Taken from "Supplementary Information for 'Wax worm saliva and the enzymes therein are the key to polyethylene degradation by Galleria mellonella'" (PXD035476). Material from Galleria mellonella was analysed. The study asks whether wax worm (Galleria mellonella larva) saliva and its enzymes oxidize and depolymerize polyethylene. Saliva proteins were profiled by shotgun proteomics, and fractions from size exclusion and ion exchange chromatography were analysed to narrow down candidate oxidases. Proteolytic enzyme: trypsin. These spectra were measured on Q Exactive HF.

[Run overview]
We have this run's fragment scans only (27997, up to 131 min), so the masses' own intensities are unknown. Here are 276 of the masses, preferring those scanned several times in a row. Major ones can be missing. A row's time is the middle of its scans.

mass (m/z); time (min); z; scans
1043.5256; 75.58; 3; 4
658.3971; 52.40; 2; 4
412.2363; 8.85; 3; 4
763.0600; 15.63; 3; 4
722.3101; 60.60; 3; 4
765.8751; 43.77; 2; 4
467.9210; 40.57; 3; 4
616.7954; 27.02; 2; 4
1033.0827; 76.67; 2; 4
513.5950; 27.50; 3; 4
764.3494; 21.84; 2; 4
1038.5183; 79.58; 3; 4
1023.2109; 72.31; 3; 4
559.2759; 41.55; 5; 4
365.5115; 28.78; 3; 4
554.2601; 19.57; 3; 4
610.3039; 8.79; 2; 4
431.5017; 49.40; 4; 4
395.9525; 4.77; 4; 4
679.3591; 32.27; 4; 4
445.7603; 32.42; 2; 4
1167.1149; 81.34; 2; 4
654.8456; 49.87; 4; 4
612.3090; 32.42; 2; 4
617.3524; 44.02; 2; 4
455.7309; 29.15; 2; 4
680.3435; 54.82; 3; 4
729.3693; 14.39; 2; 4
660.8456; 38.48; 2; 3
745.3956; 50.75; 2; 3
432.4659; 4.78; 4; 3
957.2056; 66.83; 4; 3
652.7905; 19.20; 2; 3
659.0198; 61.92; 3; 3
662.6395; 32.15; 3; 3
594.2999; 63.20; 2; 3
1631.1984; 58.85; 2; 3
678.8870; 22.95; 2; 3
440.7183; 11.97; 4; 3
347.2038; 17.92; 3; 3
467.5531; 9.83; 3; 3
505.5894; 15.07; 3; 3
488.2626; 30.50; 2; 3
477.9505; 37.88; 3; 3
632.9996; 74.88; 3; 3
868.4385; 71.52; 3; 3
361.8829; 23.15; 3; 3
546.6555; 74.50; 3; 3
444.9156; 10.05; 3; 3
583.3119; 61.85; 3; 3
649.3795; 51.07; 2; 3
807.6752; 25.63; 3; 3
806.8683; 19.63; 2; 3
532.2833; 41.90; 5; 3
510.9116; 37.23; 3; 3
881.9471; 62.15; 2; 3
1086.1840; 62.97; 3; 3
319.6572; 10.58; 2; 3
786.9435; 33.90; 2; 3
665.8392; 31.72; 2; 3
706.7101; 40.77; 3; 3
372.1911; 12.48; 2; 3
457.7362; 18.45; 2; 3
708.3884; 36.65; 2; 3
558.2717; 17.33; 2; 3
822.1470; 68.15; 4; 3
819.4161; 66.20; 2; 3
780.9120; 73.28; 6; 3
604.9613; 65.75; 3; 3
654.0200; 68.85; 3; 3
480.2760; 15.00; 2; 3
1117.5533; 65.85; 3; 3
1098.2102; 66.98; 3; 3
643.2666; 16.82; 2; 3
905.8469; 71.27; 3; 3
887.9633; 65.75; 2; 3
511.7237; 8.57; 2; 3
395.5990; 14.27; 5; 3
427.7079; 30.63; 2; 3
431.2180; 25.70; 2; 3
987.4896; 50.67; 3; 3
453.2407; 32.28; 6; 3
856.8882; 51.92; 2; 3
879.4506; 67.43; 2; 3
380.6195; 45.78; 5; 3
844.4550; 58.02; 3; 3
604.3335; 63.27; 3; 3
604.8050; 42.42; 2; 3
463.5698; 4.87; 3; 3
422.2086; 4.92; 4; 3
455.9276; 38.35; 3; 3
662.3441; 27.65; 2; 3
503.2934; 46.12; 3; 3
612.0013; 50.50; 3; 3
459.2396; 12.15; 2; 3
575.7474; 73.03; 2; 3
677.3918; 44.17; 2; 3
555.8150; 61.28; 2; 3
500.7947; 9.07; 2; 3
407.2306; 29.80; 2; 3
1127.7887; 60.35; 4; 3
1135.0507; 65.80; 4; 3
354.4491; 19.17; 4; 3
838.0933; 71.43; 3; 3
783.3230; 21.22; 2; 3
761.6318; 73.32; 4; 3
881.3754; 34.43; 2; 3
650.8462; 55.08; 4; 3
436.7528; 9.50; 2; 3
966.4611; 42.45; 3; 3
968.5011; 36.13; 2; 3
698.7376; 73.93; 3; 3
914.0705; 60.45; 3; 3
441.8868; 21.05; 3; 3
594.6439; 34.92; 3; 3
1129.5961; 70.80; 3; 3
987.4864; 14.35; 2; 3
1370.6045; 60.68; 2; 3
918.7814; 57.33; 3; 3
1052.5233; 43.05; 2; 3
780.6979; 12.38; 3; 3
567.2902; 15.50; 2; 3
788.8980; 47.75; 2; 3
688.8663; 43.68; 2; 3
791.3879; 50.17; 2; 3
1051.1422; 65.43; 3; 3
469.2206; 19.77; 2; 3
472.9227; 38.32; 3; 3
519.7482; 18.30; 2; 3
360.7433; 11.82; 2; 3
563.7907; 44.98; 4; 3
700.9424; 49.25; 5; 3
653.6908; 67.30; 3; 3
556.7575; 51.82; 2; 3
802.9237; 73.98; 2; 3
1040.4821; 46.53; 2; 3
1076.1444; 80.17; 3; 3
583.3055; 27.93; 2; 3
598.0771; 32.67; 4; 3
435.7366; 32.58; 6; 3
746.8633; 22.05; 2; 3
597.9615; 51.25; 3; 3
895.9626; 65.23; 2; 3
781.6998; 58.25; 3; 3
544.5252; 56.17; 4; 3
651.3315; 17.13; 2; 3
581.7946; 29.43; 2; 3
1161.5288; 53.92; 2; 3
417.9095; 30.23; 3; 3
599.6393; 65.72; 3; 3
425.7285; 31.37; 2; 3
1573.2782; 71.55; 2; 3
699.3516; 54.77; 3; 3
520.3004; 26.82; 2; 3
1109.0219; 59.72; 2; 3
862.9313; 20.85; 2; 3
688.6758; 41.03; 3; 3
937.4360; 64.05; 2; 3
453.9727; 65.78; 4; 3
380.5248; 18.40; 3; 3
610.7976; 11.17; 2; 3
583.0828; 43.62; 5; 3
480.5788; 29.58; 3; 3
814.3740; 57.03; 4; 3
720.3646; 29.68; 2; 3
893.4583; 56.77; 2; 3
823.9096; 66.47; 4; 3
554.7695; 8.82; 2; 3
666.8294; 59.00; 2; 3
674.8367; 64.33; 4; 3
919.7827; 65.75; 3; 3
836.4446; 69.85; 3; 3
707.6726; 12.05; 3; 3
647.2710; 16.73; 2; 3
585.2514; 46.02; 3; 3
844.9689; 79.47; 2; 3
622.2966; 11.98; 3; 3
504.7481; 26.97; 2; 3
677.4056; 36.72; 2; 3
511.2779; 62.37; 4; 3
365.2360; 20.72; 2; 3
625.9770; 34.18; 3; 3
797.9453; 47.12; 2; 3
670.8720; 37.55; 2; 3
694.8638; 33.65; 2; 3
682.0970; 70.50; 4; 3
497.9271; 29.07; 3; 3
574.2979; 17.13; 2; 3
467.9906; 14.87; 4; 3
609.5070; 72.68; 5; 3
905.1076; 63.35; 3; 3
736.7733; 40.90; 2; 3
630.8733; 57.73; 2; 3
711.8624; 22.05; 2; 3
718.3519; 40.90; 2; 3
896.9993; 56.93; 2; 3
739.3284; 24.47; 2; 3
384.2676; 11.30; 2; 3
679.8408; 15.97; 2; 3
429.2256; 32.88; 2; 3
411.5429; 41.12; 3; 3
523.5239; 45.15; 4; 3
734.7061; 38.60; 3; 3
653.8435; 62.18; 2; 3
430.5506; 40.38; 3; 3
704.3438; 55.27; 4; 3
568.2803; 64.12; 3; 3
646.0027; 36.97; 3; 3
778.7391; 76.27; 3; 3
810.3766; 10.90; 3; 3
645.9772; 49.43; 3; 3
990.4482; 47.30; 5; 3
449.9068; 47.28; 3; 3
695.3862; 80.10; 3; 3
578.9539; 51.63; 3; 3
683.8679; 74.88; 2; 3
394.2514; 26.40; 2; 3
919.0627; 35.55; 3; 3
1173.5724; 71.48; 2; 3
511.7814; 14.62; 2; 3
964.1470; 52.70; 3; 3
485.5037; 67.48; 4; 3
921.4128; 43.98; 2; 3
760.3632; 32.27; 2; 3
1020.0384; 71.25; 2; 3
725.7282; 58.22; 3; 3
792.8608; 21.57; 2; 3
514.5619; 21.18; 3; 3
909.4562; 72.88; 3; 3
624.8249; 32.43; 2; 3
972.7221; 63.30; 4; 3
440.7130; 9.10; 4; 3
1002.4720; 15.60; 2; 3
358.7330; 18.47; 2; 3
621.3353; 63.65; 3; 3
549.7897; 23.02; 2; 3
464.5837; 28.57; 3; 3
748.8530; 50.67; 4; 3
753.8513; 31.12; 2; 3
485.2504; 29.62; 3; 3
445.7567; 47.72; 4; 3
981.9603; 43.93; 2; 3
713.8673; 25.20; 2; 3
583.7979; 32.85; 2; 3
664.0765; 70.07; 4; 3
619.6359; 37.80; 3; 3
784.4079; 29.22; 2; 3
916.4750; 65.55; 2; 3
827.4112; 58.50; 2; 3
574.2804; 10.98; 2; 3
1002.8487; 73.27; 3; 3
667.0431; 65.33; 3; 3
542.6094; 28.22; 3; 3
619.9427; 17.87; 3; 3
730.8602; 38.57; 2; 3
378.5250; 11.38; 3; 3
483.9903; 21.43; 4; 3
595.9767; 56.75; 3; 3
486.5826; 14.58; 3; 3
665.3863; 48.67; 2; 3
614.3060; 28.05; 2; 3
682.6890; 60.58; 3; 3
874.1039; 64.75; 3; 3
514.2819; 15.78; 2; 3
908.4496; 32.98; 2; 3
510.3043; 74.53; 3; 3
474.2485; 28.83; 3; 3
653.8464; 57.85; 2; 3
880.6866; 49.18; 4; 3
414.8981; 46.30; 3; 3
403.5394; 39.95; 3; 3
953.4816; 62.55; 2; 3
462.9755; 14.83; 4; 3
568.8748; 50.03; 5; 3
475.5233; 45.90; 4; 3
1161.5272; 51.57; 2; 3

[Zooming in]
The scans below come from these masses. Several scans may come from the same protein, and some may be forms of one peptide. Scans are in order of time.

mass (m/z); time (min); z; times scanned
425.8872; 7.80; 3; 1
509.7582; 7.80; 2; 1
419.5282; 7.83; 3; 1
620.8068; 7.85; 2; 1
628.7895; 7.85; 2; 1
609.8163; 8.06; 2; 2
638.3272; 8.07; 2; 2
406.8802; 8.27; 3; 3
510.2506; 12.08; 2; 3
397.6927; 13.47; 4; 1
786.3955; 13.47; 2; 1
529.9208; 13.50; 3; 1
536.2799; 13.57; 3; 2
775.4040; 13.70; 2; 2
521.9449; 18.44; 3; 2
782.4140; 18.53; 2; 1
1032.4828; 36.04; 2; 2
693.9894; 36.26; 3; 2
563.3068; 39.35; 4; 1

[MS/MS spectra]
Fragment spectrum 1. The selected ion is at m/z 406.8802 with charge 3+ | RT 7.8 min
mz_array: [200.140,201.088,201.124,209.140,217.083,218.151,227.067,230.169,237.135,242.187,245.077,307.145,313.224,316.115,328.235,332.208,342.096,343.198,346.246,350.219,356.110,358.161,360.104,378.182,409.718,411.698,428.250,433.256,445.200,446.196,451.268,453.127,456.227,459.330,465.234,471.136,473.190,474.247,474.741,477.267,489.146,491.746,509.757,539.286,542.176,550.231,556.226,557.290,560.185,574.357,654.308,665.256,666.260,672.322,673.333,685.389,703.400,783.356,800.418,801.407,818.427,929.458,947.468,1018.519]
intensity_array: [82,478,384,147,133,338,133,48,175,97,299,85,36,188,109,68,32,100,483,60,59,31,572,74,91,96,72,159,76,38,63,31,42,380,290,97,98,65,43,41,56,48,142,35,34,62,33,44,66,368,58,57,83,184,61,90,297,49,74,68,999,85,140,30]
Ranked matches:
- SIAEDEDIKAK: very strong
Peak identities: 200.140 y2-18, 201.088 AE internal, 201.124 b2, 217.083 ED-28 internal, 218.151 y2, 227.067 ED-18 internal, 230.169 y4^2+, 242.187 IK internal, 245.077 ED internal, 313.224 IKA internal, 316.115 AED internal, 328.235 y3-18, 342.096 DED-18 internal, 343.198 y6-18^2+, 346.246 y3, 358.161 EDI internal, 360.104 DED internal, 409.718 y7^2+, 428.250 DIKA internal, 459.330 y4, 465.234 y8-18^2+, 473.190 DEDI internal, 489.146 EDED internal, 509.757 y9^2+, 557.290 y10-18^2+, 574.357 y5, 685.389 y6-18, 703.400 y6, 800.418 y7-18, 801.407 y7-17, 818.427 y7, 929.458 y8-18, 947.468 y8

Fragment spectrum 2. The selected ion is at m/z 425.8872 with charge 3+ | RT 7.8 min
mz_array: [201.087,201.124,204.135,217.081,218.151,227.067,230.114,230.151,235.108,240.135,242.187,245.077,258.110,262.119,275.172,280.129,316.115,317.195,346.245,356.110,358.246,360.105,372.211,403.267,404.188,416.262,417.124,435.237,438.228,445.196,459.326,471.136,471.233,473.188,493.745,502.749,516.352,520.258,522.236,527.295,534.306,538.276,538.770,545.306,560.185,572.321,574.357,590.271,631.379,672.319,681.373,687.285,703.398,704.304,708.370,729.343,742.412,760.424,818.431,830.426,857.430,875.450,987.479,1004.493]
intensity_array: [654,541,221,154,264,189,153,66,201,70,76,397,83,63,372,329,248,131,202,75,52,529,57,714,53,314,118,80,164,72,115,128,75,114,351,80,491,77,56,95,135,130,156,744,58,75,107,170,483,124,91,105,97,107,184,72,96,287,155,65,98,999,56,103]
Ranked matches:
- SIAEDEDIKAK[+57.0215]: very weak
- SIAEDEDIK[+57.0215]AK: very weak
Peak identities under the best match: 201.087 AE internal, 201.124 b2, 204.135 y1, 217.081 ED-28 internal, 227.067 ED-18 internal, 242.187 IK internal, 245.077 ED internal, 275.172 y2, 316.115 AED internal, 360.105 DED internal, 403.267 y3, 438.228 y7^2+, 473.188 DEDI internal, 493.745 y8-18^2+, 502.749 y8^2+, 516.352 y4, 631.379 y5, 742.412 y6-18, 760.424 y6, 875.450 y7, 1004.493 y8

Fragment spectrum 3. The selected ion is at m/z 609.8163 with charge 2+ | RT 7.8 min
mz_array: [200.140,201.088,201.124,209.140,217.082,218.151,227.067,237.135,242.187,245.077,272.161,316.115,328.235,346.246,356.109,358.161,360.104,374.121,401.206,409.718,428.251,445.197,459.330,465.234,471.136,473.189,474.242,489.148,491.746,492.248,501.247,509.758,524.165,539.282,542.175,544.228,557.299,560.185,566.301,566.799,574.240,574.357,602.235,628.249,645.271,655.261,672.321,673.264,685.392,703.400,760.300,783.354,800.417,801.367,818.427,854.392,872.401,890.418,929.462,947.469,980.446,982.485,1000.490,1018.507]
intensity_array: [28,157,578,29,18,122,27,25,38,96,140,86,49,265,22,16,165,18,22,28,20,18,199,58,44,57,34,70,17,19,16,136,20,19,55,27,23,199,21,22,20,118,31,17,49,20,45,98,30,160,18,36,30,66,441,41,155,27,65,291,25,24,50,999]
Same neutral mass as scan 1, at another charge and at about the same time. Recurring here: scan 1's y3, y4, y5, y6, y7, y7^2+, y8 and y9^2+.
Ranked matches:
- SIAEDEDIKAK: very strong
Peak identities: 200.140 y2-18, 201.088 AE internal, 201.124 b2, 217.082 ED-28 internal, 218.151 y2, 227.067 ED-18 internal, 242.187 IK internal, 245.077 ED internal, 272.161 b3, 316.115 AED internal, 328.235 y3-18, 346.246 y3, 356.109 EDE-18 internal, 358.161 EDI internal, 360.104 DED internal, 374.121 EDE internal, 401.206 b4, 409.718 y7^2+, 428.251 DIKA internal, 459.330 y4, 465.234 y8-18^2+, 473.189 DEDI internal, 474.242 y8^2+, 489.148 EDED internal, 501.247 b9^2+, 509.758 y9^2+, 557.299 y10-18^2+, 566.301 y10^2+, 566.799 y10^2+ 13C, 574.357 y5, 645.271 b6, 685.392 y6-18, 703.400 y6, 760.300 b7, 800.417 y7-18, 818.427 y7, 929.462 y8-18, 947.469 y8, 1000.490 y9-18, 1018.507 y9

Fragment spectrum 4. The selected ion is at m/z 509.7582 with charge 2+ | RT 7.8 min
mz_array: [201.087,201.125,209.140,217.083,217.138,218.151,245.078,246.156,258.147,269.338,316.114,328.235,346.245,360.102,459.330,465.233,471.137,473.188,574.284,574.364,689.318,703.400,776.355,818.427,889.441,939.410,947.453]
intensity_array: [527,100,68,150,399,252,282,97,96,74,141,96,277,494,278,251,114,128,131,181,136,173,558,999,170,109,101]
Against scan 3, the neutral mass is about 200.12 Da lighter. Shared peaks include that scan's y2, y3, y4, y6 and y7. Moved by the same mass: that scan's b4 to 201.087 (b2 here).
Ranked matches:
- AEDEDIKAK: very strong
Peak identities: 201.087 b2, 201.125 y2-17, 217.083 ED-28 internal, 218.151 y2, 245.078 ED internal, 316.114 b3, 328.235 y3-18, 346.245 y3, 360.102 DED internal, 459.330 y4, 465.233 y8-18^2+, 473.188 DEDI internal, 703.400 y6, 818.427 y7

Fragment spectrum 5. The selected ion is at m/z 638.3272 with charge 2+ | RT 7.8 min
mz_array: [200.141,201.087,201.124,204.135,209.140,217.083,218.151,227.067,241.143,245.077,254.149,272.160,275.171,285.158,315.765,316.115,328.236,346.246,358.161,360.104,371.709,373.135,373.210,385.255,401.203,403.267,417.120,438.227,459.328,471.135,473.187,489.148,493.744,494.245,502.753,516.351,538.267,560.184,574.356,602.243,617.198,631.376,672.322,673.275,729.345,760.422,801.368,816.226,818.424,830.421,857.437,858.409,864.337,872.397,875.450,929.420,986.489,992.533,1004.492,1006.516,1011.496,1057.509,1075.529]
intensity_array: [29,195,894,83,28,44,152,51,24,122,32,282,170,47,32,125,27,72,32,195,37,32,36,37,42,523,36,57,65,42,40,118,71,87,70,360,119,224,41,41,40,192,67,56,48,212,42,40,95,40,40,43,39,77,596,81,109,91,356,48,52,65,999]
Ranked matches:
- SIAEDEDIK[+57.0215]AK: weak
- SIAEDED[+57.0215]IKAK: very weak
- SIAEDE[+57.0215]DIKAK: very weak
- SIAEDEDIKAK[+57.0215]: very weak
Peak identities under the best match: 200.141 y2-18, 201.087 AE internal, 201.124 b2, 217.083 ED-28 internal, 218.151 y2, 227.067 ED-18 internal, 245.077 ED internal, 254.149 b3-18, 272.160 b3, 316.115 AED internal, 358.161 EDI internal, 360.104 DED internal, 371.709 y6-18^2+, 373.210 a4, 385.255 y3-18, 401.203 b4, 403.267 y3, 438.227 y7^2+, 473.187 DEDI internal, 489.148 EDED internal, 493.744 y8-18^2+, 494.245 y8-18^2+ 13C, 502.753 y8^2+, 516.351 y4, 538.267 y9^2+, 631.376 y5, 760.422 y6, 857.437 y7-18, 875.450 y7, 986.489 y8-18, 1004.492 y8, 1057.509 y9-18, 1075.529 y9

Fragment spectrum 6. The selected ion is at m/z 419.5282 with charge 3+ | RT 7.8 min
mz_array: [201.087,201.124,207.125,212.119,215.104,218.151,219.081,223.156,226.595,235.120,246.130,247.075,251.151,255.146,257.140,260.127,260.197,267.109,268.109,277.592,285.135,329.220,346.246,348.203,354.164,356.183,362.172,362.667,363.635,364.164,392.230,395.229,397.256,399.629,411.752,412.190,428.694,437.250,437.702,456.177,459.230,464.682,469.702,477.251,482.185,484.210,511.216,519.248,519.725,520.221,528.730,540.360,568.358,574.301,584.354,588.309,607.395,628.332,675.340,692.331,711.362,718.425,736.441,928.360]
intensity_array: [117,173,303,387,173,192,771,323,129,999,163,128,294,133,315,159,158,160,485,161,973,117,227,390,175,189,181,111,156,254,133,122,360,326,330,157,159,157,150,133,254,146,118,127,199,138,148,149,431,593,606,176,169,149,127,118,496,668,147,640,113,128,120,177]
Ranked matches: unassigned

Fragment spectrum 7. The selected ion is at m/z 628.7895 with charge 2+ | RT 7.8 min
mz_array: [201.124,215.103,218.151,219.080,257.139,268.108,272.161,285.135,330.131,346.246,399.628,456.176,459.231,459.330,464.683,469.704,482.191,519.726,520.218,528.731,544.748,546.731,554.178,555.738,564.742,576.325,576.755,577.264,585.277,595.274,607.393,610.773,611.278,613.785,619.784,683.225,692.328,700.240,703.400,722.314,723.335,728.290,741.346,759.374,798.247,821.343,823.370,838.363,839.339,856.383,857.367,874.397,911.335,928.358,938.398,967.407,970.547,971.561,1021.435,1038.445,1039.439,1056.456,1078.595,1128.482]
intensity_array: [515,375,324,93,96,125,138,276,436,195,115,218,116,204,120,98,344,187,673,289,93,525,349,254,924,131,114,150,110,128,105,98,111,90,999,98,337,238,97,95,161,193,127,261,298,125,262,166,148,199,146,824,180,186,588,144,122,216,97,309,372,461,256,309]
Relative to scan 1, the neutral mass is about 37.95 Da heavier. Shared peaks include that scan's b2, y2, y3, y4 and y6. Moved by the same mass, divided by the ion's charge: that scan's y7 to 856.383, y9^2+ to 528.731.
Ranked matches:
- SIAEDEDIKAK and a calcium ion in place of two protons (+37.947 Da), position not fixed by the fragments: strong
Peak identities: 201.124 b2, 218.151 y2, 272.161 b3, 346.246 y3, 459.330 y4, 519.726 y9-18^2+, 520.218 b9^2+, 528.731 y9^2+, 546.731 b10-18^2+, 554.178 b5, 555.738 b10^2+, 576.755 y10-17^2+, 585.277 y10^2+, 619.784 p-18^2+, 683.225 b6, 703.400 y6, 798.247 b7, 838.363 y7-18, 839.339 y7-17, 856.383 y7, 911.335 b8, 967.407 y8-18, 1038.445 y9-18, 1039.439 b9, 1056.456 y9

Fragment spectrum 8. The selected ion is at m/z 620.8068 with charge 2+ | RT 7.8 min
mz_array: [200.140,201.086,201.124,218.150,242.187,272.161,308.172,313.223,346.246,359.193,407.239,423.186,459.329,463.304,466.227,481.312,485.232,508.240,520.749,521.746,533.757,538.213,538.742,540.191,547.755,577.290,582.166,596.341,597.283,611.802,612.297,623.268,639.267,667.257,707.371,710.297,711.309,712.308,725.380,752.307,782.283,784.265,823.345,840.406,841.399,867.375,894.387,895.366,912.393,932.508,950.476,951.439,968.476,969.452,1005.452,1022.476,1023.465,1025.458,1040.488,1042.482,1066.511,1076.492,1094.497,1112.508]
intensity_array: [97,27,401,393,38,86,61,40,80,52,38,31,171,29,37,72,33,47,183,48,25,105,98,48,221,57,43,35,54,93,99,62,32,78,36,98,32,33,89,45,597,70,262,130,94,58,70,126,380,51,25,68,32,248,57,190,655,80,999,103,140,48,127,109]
Compared with scan 1, this peptide measures about 21.98 Da heavier. The peaks in common include that scan's b2, y2, y3 and y4. Moved by the same mass, divided by the ion's charge: scan 1's y8 to 969.452, y9^2+ to 520.749.
Ranked matches:
- SIAEDEDIKAK, carrying a sodium ion in place of a proton (+21.982 Da) at an undetermined site: strong
Peak identities: 200.140 y2-18, 201.124 b2, 218.150 y2, 242.187 IK internal, 272.161 b3, 313.223 IKA internal, 346.246 y3, 423.186 b4, 459.329 y4, 485.232 y8^2+, 520.749 y9^2+, 538.213 b5, 547.755 b10^2+, 577.290 y10^2+, 611.802 p-18^2+, 612.297 p-17^2+, 667.257 b6, 782.283 b7, 867.375 a8, 895.366 b8, 951.439 y8-18, 969.452 y8, 1005.452 b9-18, 1022.476 y9-18, 1023.465 b9, 1040.488 y9, 1066.511 a10, 1076.492 b10-18, 1094.497 b10

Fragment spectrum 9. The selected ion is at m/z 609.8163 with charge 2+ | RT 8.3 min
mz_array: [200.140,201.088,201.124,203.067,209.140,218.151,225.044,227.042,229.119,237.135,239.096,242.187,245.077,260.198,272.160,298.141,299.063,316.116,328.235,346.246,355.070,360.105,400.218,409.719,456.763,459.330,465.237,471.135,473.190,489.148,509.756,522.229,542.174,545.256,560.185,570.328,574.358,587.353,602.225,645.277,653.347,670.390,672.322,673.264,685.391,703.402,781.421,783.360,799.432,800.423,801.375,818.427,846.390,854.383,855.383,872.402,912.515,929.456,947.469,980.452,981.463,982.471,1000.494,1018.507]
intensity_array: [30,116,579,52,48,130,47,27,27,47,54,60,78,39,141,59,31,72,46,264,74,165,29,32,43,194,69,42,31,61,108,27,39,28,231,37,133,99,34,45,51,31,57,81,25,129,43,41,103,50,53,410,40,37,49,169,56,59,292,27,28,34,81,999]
The same precursor as scan 3. Recurring here: that scan's y4, y5, y6, y7, y7^2+, y8, y9 and y9^2+.
Ranked matches:
- SIAEDEDIKAK: very strong
Peak identities: 200.140 y2-18, 201.088 AE internal, 201.124 b2, 218.151 y2, 229.119 DI internal, 242.187 IK internal, 245.077 ED internal, 272.160 b3, 316.116 AED internal, 328.235 y3-18, 346.246 y3, 360.105 DED internal, 409.719 y7^2+, 459.330 y4, 465.237 y8-18^2+, 473.190 DEDI internal, 489.148 EDED internal, 509.756 y9^2+, 574.358 y5, 645.277 b6, 685.391 y6-18, 703.402 y6, 800.423 y7-18, 818.427 y7, 855.383 b8-18, 929.456 y8-18, 947.469 y8, 1000.494 y9-18, 1018.507 y9

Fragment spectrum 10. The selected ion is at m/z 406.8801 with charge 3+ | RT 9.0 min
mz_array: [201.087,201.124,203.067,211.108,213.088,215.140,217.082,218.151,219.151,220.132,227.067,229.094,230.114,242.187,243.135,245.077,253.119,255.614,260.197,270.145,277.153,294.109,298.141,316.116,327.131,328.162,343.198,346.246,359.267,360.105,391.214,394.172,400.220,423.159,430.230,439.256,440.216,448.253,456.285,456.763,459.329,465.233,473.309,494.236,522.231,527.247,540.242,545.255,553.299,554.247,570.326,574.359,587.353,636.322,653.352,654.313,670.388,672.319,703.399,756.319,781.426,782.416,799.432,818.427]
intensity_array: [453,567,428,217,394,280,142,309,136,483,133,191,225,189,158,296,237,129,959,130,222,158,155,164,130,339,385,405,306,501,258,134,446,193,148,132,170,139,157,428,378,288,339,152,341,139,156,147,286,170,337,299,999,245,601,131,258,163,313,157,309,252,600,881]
The same precursor as scan 1. Recurring here: that scan's b2, y2, y3, y4, y5, y6 and y7.
Ranked matches:
- SIAEDEDIKAK: very strong
Peak identities: 201.124 b2, 218.151 y2, 316.116 AED internal, 343.198 y6-18^2+, 346.246 y3, 360.105 DED internal, 459.329 y4, 465.233 y8-18^2+, 574.359 y5, 703.399 y6, 818.427 y7

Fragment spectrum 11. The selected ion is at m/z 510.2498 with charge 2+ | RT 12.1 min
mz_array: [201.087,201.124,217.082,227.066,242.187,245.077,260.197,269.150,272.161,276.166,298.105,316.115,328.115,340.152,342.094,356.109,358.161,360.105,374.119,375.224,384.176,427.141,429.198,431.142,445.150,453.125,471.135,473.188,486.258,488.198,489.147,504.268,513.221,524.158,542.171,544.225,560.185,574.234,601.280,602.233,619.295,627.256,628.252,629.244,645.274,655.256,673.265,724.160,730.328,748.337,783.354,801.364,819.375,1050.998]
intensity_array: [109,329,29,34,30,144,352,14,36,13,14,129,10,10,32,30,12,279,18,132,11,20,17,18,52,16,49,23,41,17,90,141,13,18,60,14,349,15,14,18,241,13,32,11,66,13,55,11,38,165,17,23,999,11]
Compared with scan 3, the neutral mass is about 199.13 Da lighter. Shared peaks include that scan's b2, b3 and b6. Shifted by that mass: scan 3's y4 to 260.197 (y2 here), y5 to 375.224 (y3 here), y6 to 504.268 (y4 here), y7 to 619.295 (y5 here), y8 to 748.337 (y6 here).
Ranked matches:
- SIAEDEDIK: very strong
Peak identities: 201.087 AE internal, 201.124 b2, 217.082 ED-28 internal, 227.066 ED-18 internal, 242.187 y2-18, 245.077 ED internal, 260.197 y2, 272.161 b3, 298.105 AED-18 internal, 316.115 AED internal, 340.152 EDI-18 internal, 342.094 DED-18 internal, 356.109 EDE-18 internal, 358.161 EDI internal, 360.105 DED internal, 374.119 EDE internal, 375.224 y3, 429.198 IAED internal, 473.188 DEDI internal, 486.258 y4-18, 489.147 EDED internal, 504.268 y4, 601.280 y5-18, 619.295 y5, 645.274 b6, 730.328 y6-18, 748.337 y6, 801.364 y7-18, 819.375 y7

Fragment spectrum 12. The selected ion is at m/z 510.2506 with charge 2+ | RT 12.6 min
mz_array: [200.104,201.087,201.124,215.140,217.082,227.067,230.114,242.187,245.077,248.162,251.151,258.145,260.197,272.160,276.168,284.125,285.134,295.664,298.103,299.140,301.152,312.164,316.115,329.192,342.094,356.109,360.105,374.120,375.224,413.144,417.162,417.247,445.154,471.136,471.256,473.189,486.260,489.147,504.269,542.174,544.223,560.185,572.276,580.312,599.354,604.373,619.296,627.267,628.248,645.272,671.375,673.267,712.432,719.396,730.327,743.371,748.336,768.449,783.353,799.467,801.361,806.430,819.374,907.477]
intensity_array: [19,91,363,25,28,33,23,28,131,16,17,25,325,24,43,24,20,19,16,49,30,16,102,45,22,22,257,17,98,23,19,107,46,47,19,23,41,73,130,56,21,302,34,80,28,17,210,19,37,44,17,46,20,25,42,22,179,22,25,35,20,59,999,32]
The same precursor as scan 11. Recurring here: scan 11's b3, b6, y2, y3, y4, y5, y6 and y7.
Ranked matches:
- SIAEDEDIK: very strong
Peak identities: 201.087 AE internal, 201.124 b2, 217.082 ED-28 internal, 227.067 ED-18 internal, 242.187 y2-18, 245.077 ED internal, 260.197 y2, 272.160 b3, 298.103 AED-18 internal, 316.115 AED internal, 342.094 DED-18 internal, 356.109 EDE-18 internal, 360.105 DED internal, 374.120 EDE internal, 375.224 y3, 445.154 AEDE internal, 473.189 DEDI internal, 486.260 y4-18, 489.147 EDED internal, 504.269 y4, 619.296 y5, 627.267 b6-18, 645.272 b6, 730.327 y6-18, 748.336 y6, 801.361 y7-18, 819.374 y7

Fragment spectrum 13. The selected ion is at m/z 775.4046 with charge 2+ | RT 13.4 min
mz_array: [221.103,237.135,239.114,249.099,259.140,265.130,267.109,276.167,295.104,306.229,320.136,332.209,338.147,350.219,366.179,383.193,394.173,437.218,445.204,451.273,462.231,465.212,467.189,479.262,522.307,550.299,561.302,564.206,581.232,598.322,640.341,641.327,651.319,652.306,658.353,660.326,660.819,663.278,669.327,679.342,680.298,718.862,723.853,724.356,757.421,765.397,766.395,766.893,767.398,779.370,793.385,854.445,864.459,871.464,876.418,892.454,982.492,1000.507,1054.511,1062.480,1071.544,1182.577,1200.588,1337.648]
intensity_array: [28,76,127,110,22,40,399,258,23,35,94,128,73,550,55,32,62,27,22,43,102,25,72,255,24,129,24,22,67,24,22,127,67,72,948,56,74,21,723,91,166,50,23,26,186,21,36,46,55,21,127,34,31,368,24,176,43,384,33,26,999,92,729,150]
Ranked matches:
- LVHEAENVPVGETR: very strong
Peak identities: 237.135 VH internal, 239.114 HE-28 internal, 249.099 HE-18 internal, 259.140 y2-17, 267.109 HE internal, 276.167 y2, 320.136 HEA-18 internal, 332.209 b3-18, 338.147 HEA internal, 350.219 b3, 366.179 VHE internal, 383.193 PVGE internal, 437.218 VHEA internal, 445.204 y4-17, 462.231 y4, 467.189 HEAE internal, 479.262 b4, 522.307 a5, 550.299 b5, 561.302 y5, 640.341 y6-18, 641.327 y6-17, 658.353 y6, 660.326 y12-18^2+, 660.819 y12-17^2+, 669.327 y12^2+, 679.342 b6, 718.862 y13^2+, 757.421 y7, 766.395 p-18^2+, 766.893 p-17^2+, 767.398 p-17^2+ 13C, 793.385 b7, 854.445 y8-17, 864.459 a8, 871.464 y8, 892.454 b8, 982.492 y9-18, 1000.507 y9, 1054.511 y10-17, 1071.544 y10, 1182.577 y11-18, 1200.588 y11, 1337.648 y12

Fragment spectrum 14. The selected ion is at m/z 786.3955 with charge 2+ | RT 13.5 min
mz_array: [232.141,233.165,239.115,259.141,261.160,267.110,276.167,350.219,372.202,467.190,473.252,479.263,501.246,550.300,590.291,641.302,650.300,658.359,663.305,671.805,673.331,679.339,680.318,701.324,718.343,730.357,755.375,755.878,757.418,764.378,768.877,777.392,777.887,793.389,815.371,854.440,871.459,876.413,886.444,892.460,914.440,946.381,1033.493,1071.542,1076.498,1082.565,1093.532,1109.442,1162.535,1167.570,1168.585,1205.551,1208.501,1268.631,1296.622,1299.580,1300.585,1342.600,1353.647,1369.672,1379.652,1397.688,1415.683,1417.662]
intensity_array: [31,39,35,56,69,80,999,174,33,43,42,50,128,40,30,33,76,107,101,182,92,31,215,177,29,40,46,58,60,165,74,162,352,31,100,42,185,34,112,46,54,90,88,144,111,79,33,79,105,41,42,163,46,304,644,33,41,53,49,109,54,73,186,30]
Against scan 13, the neutral mass is about 21.98 Da heavier. Recurring here: that scan's b3, b4, b5, y2, y6, y7 and y8. Shifted by that mass, divided by the ion's charge: scan 13's b6 to 701.324, b7 to 815.371, b8 to 914.440, y10 to 1093.532, y12^2+ to 680.318.
Ranked matches:
- LVHEAENVPVGETR plus a sodium ion in place of a proton (+21.982 Da), site not determined: strong
Peak identities: 239.115 HE-28 internal, 259.141 y2-17, 267.110 HE internal, 276.167 y2, 350.219 b3, 479.263 b4, 550.300 b5, 658.359 y6, 671.805 y12-17^2+, 673.331 a6, 680.318 y12^2+, 701.324 b6, 757.418 y7, 777.392 p-18^2+, 777.887 p-17^2+, 815.371 b7, 854.440 y8-17, 871.459 y8, 886.444 a8, 914.440 b8, 1076.498 y10-17, 1093.532 y10, 1167.570 b11, 1205.551 y11-17, 1268.631 a12, 1296.622 b12, 1342.600 y12-17, 1369.672 a13, 1379.652 b13-18, 1397.688 b13

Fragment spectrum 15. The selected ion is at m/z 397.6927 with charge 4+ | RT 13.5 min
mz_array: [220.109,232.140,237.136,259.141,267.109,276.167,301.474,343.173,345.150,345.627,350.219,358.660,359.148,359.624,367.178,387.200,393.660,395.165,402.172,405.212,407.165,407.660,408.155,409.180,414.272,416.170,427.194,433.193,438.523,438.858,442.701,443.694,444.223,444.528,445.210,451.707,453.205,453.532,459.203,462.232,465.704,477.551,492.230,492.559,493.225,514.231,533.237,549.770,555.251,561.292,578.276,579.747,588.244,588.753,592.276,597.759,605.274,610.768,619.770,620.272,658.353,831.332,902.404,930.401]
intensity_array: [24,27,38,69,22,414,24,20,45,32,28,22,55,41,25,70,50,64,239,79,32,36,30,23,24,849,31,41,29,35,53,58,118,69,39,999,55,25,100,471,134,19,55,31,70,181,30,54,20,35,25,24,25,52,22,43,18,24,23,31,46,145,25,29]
Relative to scan 13, the neutral mass is about 37.95 Da heavier. Recurring here: that scan's b3, y2, y4 and y6. Moved by the same mass: scan 13's b5 to 588.244, b7 to 831.332, b8 to 930.401.
Ranked matches:
- LVHEAENVPVGETR plus a calcium ion in place of two protons (+37.947 Da), site not determined: strong
Peak identities: 237.136 VH internal, 259.141 y2-17, 276.167 y2, 350.219 b3, 359.148 b6^2+, 387.200 y3-18, 405.212 y3, 407.165 b7-18^2+, 407.660 b7-17^2+, 416.170 b7^2+, 444.223 y4-18, 459.203 y12^3+, 462.232 y4, 465.704 b8^2+, 492.230 y13^3+, 514.231 b9^2+, 555.251 b10-17^2+, 588.244 b5, 592.276 b11^2+, 610.768 y11-18^2+, 619.770 y11^2+, 620.272 y11^2+ 13C, 658.353 y6, 831.332 b7, 902.404 a8, 930.401 b8

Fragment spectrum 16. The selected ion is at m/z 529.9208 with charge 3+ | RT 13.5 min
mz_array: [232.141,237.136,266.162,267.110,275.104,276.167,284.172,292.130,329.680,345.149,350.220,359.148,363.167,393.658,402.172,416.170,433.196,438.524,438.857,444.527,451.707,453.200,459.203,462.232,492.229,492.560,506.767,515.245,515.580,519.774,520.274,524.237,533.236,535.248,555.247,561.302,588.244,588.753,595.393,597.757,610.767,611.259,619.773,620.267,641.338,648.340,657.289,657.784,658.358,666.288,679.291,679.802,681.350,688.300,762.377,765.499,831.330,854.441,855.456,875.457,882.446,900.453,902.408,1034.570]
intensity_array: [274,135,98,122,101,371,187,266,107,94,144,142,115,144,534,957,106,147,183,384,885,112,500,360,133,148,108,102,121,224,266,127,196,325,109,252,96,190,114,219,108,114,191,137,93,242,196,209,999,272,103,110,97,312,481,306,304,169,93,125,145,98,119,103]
Same neutral mass as scan 15, in a different charge state and at about the same time. The peaks in common include that scan's b7, b7^2+, y2, y4, y6, y11^2+, y12^3+ and y13^3+.
Ranked matches:
- LVHEAENVPVGETR, carrying a calcium ion in place of two protons (+37.947 Da) at an undetermined site: strong
Peak identities: 276.167 y2, 329.680 y6^2+, 350.220 b3, 359.148 b6^2+, 416.170 b7^2+, 459.203 y12^3+, 462.232 y4, 492.229 y13^3+, 492.560 y13^3+ 13C, 555.247 b10-17^2+, 561.302 y5, 588.244 b5, 610.767 y11-18^2+, 611.259 y11-17^2+, 619.773 y11^2+, 658.358 y6, 679.291 y12-18^2+, 688.300 y12^2+, 831.330 b7, 854.441 y8-17

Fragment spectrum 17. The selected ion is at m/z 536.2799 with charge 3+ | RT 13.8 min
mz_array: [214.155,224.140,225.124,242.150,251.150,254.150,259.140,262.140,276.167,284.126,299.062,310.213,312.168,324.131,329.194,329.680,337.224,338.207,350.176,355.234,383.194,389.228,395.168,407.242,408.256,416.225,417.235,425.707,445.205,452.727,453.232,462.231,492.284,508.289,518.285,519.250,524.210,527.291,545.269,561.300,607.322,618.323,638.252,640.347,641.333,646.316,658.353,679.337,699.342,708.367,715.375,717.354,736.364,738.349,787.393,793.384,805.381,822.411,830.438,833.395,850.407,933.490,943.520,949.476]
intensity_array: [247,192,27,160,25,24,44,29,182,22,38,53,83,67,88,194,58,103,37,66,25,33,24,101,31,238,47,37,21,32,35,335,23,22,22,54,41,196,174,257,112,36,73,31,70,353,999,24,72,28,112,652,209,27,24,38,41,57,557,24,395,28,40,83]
Ranked matches:
- LVH[+57.0215]EAENVPVGETR: weak
- [+57.0215]-LVHEAENVPVGETR: very weak
Peak identities under the best match: 254.150 PVG internal, 259.140 y2-17, 276.167 y2, 324.131 H[+57.0215]E internal, 329.680 y6^2+, 383.194 PVGE internal, 389.228 b3-18, 395.168 H[+57.0215]EA internal, 407.242 b3, 425.707 b7^2+, 445.205 y4-17, 462.231 y4, 524.210 H[+57.0215]EAE internal, 561.300 y5, 607.322 b5, 640.347 y6-18, 641.333 y6-17, 658.353 y6, 708.367 a6, 736.364 b6, 822.411 a7, 850.407 b7, 949.476 b8

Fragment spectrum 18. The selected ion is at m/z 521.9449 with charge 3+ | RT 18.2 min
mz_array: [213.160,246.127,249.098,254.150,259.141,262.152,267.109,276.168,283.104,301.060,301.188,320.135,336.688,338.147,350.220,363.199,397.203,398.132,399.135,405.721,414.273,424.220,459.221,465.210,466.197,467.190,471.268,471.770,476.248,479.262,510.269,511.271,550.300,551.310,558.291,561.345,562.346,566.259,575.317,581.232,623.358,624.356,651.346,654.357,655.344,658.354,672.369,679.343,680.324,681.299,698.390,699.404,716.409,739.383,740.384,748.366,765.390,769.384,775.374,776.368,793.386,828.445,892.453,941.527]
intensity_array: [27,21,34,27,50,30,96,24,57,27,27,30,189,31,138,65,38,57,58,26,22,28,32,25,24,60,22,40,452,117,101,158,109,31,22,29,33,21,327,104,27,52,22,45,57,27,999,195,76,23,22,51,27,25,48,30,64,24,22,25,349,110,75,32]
Compared with scan 13, the neutral mass is about 14.02 Da heavier. The peaks in common include scan 13's b3, b4, b5, b6, b7, b8 and y2. Shifted by that mass: that scan's y4 to 476.248, y5 to 575.317, y6 to 672.369.
Ranked matches:
- LVHEAENVPVGE[+14.0157]TR: strong
Peak identities: 213.160 b2, 249.098 HE-18 internal, 254.150 PVG internal, 259.141 y2-17, 267.109 HE internal, 276.168 y2, 320.135 HEA-18 internal, 336.688 y6^2+, 338.147 HEA internal, 350.220 b3, 459.221 y4-17, 467.190 HEAE internal, 476.248 y4, 479.262 b4, 550.300 b5, 558.291 y5-17, 575.317 y5, 651.346 a6, 654.357 y6-18, 655.344 y6-17, 672.369 y6, 679.343 b6, 765.390 a7, 775.374 b7-18, 793.386 b7, 892.453 b8

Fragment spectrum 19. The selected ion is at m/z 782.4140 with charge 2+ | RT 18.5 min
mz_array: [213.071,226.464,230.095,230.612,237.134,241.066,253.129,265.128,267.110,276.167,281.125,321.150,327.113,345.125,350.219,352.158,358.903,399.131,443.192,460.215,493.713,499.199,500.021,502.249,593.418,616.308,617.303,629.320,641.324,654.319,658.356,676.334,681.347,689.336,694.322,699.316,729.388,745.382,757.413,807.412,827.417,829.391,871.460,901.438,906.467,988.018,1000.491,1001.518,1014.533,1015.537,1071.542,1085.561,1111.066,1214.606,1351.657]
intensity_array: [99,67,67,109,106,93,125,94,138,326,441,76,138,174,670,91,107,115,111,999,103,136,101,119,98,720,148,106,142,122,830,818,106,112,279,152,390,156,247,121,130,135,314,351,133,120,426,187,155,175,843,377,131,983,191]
Against scan 13, this peptide measures about 14.02 Da heavier. The peaks in common include that scan's b3, y2, y6, y7, y8, y9 and y10. Moved by the same mass, divided by the ion's charge: that scan's b7 to 807.412, b8 to 906.467, y11 to 1214.606, y12 to 1351.657, y12^2+ to 676.334.
Ranked matches:
- LVHE[+14.0157]AENVPVGETR: weak
- LVHEAE[+14.0157]NVPVGETR: very weak
Peak identities under the best match: 237.134 VH internal, 253.129 HE[+14.0157]-28 internal, 276.167 y2, 281.125 HE[+14.0157] internal, 350.219 b3, 641.324 y6-17, 658.356 y6, 676.334 y12^2+, 757.413 y7, 807.412 b7, 871.460 y8, 906.467 b8, 1000.491 y9, 1071.542 y10, 1085.561 b10-17, 1214.606 y11, 1351.657 y12

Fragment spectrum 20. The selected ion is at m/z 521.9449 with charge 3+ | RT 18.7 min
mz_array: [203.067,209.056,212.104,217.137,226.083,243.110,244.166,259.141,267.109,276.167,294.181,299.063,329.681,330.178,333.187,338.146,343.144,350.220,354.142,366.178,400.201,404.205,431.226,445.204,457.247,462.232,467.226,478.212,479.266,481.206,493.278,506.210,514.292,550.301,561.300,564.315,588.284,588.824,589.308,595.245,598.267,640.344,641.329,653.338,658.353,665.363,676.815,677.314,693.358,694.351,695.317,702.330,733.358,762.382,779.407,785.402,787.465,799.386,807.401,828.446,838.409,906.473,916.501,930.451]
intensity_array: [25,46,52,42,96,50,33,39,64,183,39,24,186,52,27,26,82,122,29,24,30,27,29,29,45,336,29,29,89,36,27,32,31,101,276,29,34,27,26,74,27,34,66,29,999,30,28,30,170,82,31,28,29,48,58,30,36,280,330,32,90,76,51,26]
Ranked matches:
- LVHEAE[+14.0157]NVPVGETR: weak
- LVHE[+14.0157]AENVPVGETR: weak
Peak identities under the best match: 259.141 y2-17, 267.109 HE internal, 276.167 y2, 329.681 y6^2+, 338.146 HEA internal, 350.220 b3, 366.178 VHE internal, 404.205 b7^2+, 445.204 y4-17, 462.232 y4, 479.266 b4, 481.206 HEAE[+14.0157] internal, 550.301 b5, 561.300 y5, 640.344 y6-18, 641.329 y6-17, 658.353 y6, 665.363 a6, 693.358 b6, 779.407 a7, 807.401 b7, 906.473 b8

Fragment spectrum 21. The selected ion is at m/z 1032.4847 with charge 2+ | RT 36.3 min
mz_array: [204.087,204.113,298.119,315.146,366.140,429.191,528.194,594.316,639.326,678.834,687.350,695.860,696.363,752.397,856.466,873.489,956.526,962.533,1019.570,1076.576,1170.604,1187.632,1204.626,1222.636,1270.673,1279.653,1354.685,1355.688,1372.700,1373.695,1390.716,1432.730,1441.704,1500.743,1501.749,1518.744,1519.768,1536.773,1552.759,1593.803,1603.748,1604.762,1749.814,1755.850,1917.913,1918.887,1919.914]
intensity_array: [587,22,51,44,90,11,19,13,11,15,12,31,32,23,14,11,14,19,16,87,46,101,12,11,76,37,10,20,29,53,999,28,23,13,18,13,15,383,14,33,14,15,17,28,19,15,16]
Ranked matches:
- WQGGPIFLN[+876.3223]R: strong
Peak identities: 204.087 HexNAc, 298.119 b2-17, 315.146 b2, 366.140 HexHexNAc, 429.191 b4, 528.194 Hex2HexNAc, 594.316 Y0^2+, 639.326 b6, 695.860 Y1^2+, 696.363 Y1^2+ 13C, 856.466 y8-17, 873.489 y8, 1187.632 Y0, 1390.716 Y1, 1536.773 Y1+Fuc, 1593.803 Y2, 1755.850 Y3, 1917.913 Y4

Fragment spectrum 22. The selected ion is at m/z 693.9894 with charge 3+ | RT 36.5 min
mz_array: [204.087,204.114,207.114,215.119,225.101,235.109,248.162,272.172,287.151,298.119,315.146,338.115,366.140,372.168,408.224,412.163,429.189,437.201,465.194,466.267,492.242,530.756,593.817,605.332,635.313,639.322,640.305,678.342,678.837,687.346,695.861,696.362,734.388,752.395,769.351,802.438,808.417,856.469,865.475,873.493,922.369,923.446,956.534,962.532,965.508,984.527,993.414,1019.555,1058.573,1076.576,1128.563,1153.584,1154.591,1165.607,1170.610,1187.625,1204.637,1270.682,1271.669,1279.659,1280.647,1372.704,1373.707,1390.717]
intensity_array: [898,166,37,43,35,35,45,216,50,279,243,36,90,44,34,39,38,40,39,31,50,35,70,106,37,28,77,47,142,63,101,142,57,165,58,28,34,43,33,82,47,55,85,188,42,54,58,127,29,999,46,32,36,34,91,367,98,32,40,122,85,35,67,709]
Ranked matches:
- WQGGPIFLN[+892.3172]R: strong
Peak identities: 204.087 HexNAc, 287.151 a2, 298.119 b2-17, 315.146 b2, 366.140 HexHexNAc, 372.168 b3, 412.163 b4-17, 429.189 b4, 639.322 b6, 695.861 Y1^2+, 696.362 Y1^2+ 13C, 856.469 y8-17, 873.493 y8, 984.527 y9-17, 1187.625 Y0, 1390.717 Y1

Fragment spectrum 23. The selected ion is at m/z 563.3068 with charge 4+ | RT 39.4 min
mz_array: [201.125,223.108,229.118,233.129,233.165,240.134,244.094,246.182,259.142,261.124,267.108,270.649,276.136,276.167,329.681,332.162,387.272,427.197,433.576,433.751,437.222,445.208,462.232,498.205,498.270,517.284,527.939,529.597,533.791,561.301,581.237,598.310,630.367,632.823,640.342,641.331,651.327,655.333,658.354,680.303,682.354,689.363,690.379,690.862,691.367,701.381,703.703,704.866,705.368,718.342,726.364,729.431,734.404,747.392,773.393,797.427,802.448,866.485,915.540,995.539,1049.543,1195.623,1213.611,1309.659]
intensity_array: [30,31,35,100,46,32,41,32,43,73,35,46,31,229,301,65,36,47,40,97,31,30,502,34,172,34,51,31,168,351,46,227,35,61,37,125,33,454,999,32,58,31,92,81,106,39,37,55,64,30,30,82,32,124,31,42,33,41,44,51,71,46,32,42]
Ranked matches:
- [+57.0215]-LAPYAKLVHEAENVPVGETR: very weak
- LAPYAK[+57.0215]LVHEAENVPVGETR: very weak
Peak identities under the best match: 223.108 y4-17^2+, 233.129 PY-28 internal, 244.094 EN internal, 259.142 y2-17, 261.124 PY internal, 267.108 HE internal, 276.167 y2, 329.681 y6^2+, 332.162 APY internal, 445.208 y4-17, 462.232 y4, 561.301 y5, 640.342 y6-18, 641.331 y6-17, 658.354 y6, 747.392 b13^2+

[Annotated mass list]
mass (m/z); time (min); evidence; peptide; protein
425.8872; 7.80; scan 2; SIAEDEDIKAK[+57.0215] (only a guess); Apl, if the peptide is right
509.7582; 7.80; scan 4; AEDEDIKAK; Apl
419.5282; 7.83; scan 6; unlabelled; -
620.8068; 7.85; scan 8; SIAEDEDIKAK + a sodium ion in place of a proton (+21.982 Da) (site open); Apl
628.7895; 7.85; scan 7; SIAEDEDIKAK + a calcium ion in place of two protons (+37.947 Da) (site open); Apl
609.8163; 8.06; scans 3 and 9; SIAEDEDIKAK; Apl
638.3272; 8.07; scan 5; SIAEDEDIK[+57.0215]AK (only a guess); Apl, if the peptide is right
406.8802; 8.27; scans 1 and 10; SIAEDEDIKAK; Apl
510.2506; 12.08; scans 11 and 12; SIAEDEDIK; Apl
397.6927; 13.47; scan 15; LVHEAENVPVGETR and a calcium ion in place of two protons (+37.947 Da), position not fixed by the fragments; Apl
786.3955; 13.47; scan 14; LVHEAENVPVGETR with a sodium ion in place of a proton (+21.982 Da); the site is not settled; Apl
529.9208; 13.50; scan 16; LVHEAENVPVGETR with a calcium ion in place of two protons (+37.947 Da); the site is not settled; Apl
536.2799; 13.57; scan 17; LVH[+57.0215]EAENVPVGETR (only a guess); Apl, if the peptide is right
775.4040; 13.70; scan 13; LVHEAENVPVGETR; Apl
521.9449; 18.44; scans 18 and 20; LVHEAENVPVGE[+14.0157]TR; Apl
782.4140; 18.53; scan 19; LVHE[+14.0157]AENVPVGETR (site uncertain); Apl
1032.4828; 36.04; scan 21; WQGGPIFLN[+876.3223]R; Apl
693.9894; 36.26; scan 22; WQGGPIFLN[+892.3172]R; Apl
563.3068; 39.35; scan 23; [+57.0215]-LAPYAKLVHEAENVPVGETR (only a guess); Apl, if the peptide is right

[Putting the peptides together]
- Scans 1, 3, 4, 7, 8, 9, 10, 11, 12, 13, 14, 15, 16, 18, 19, 20, 21 and 22: 5 peptides of apyrase (Apl, A0A3G1T1Q5). These scans cover residues 307-327 and 334-347 of its 545 residues. Scans 2, 5, 17 and 23 may belong here too.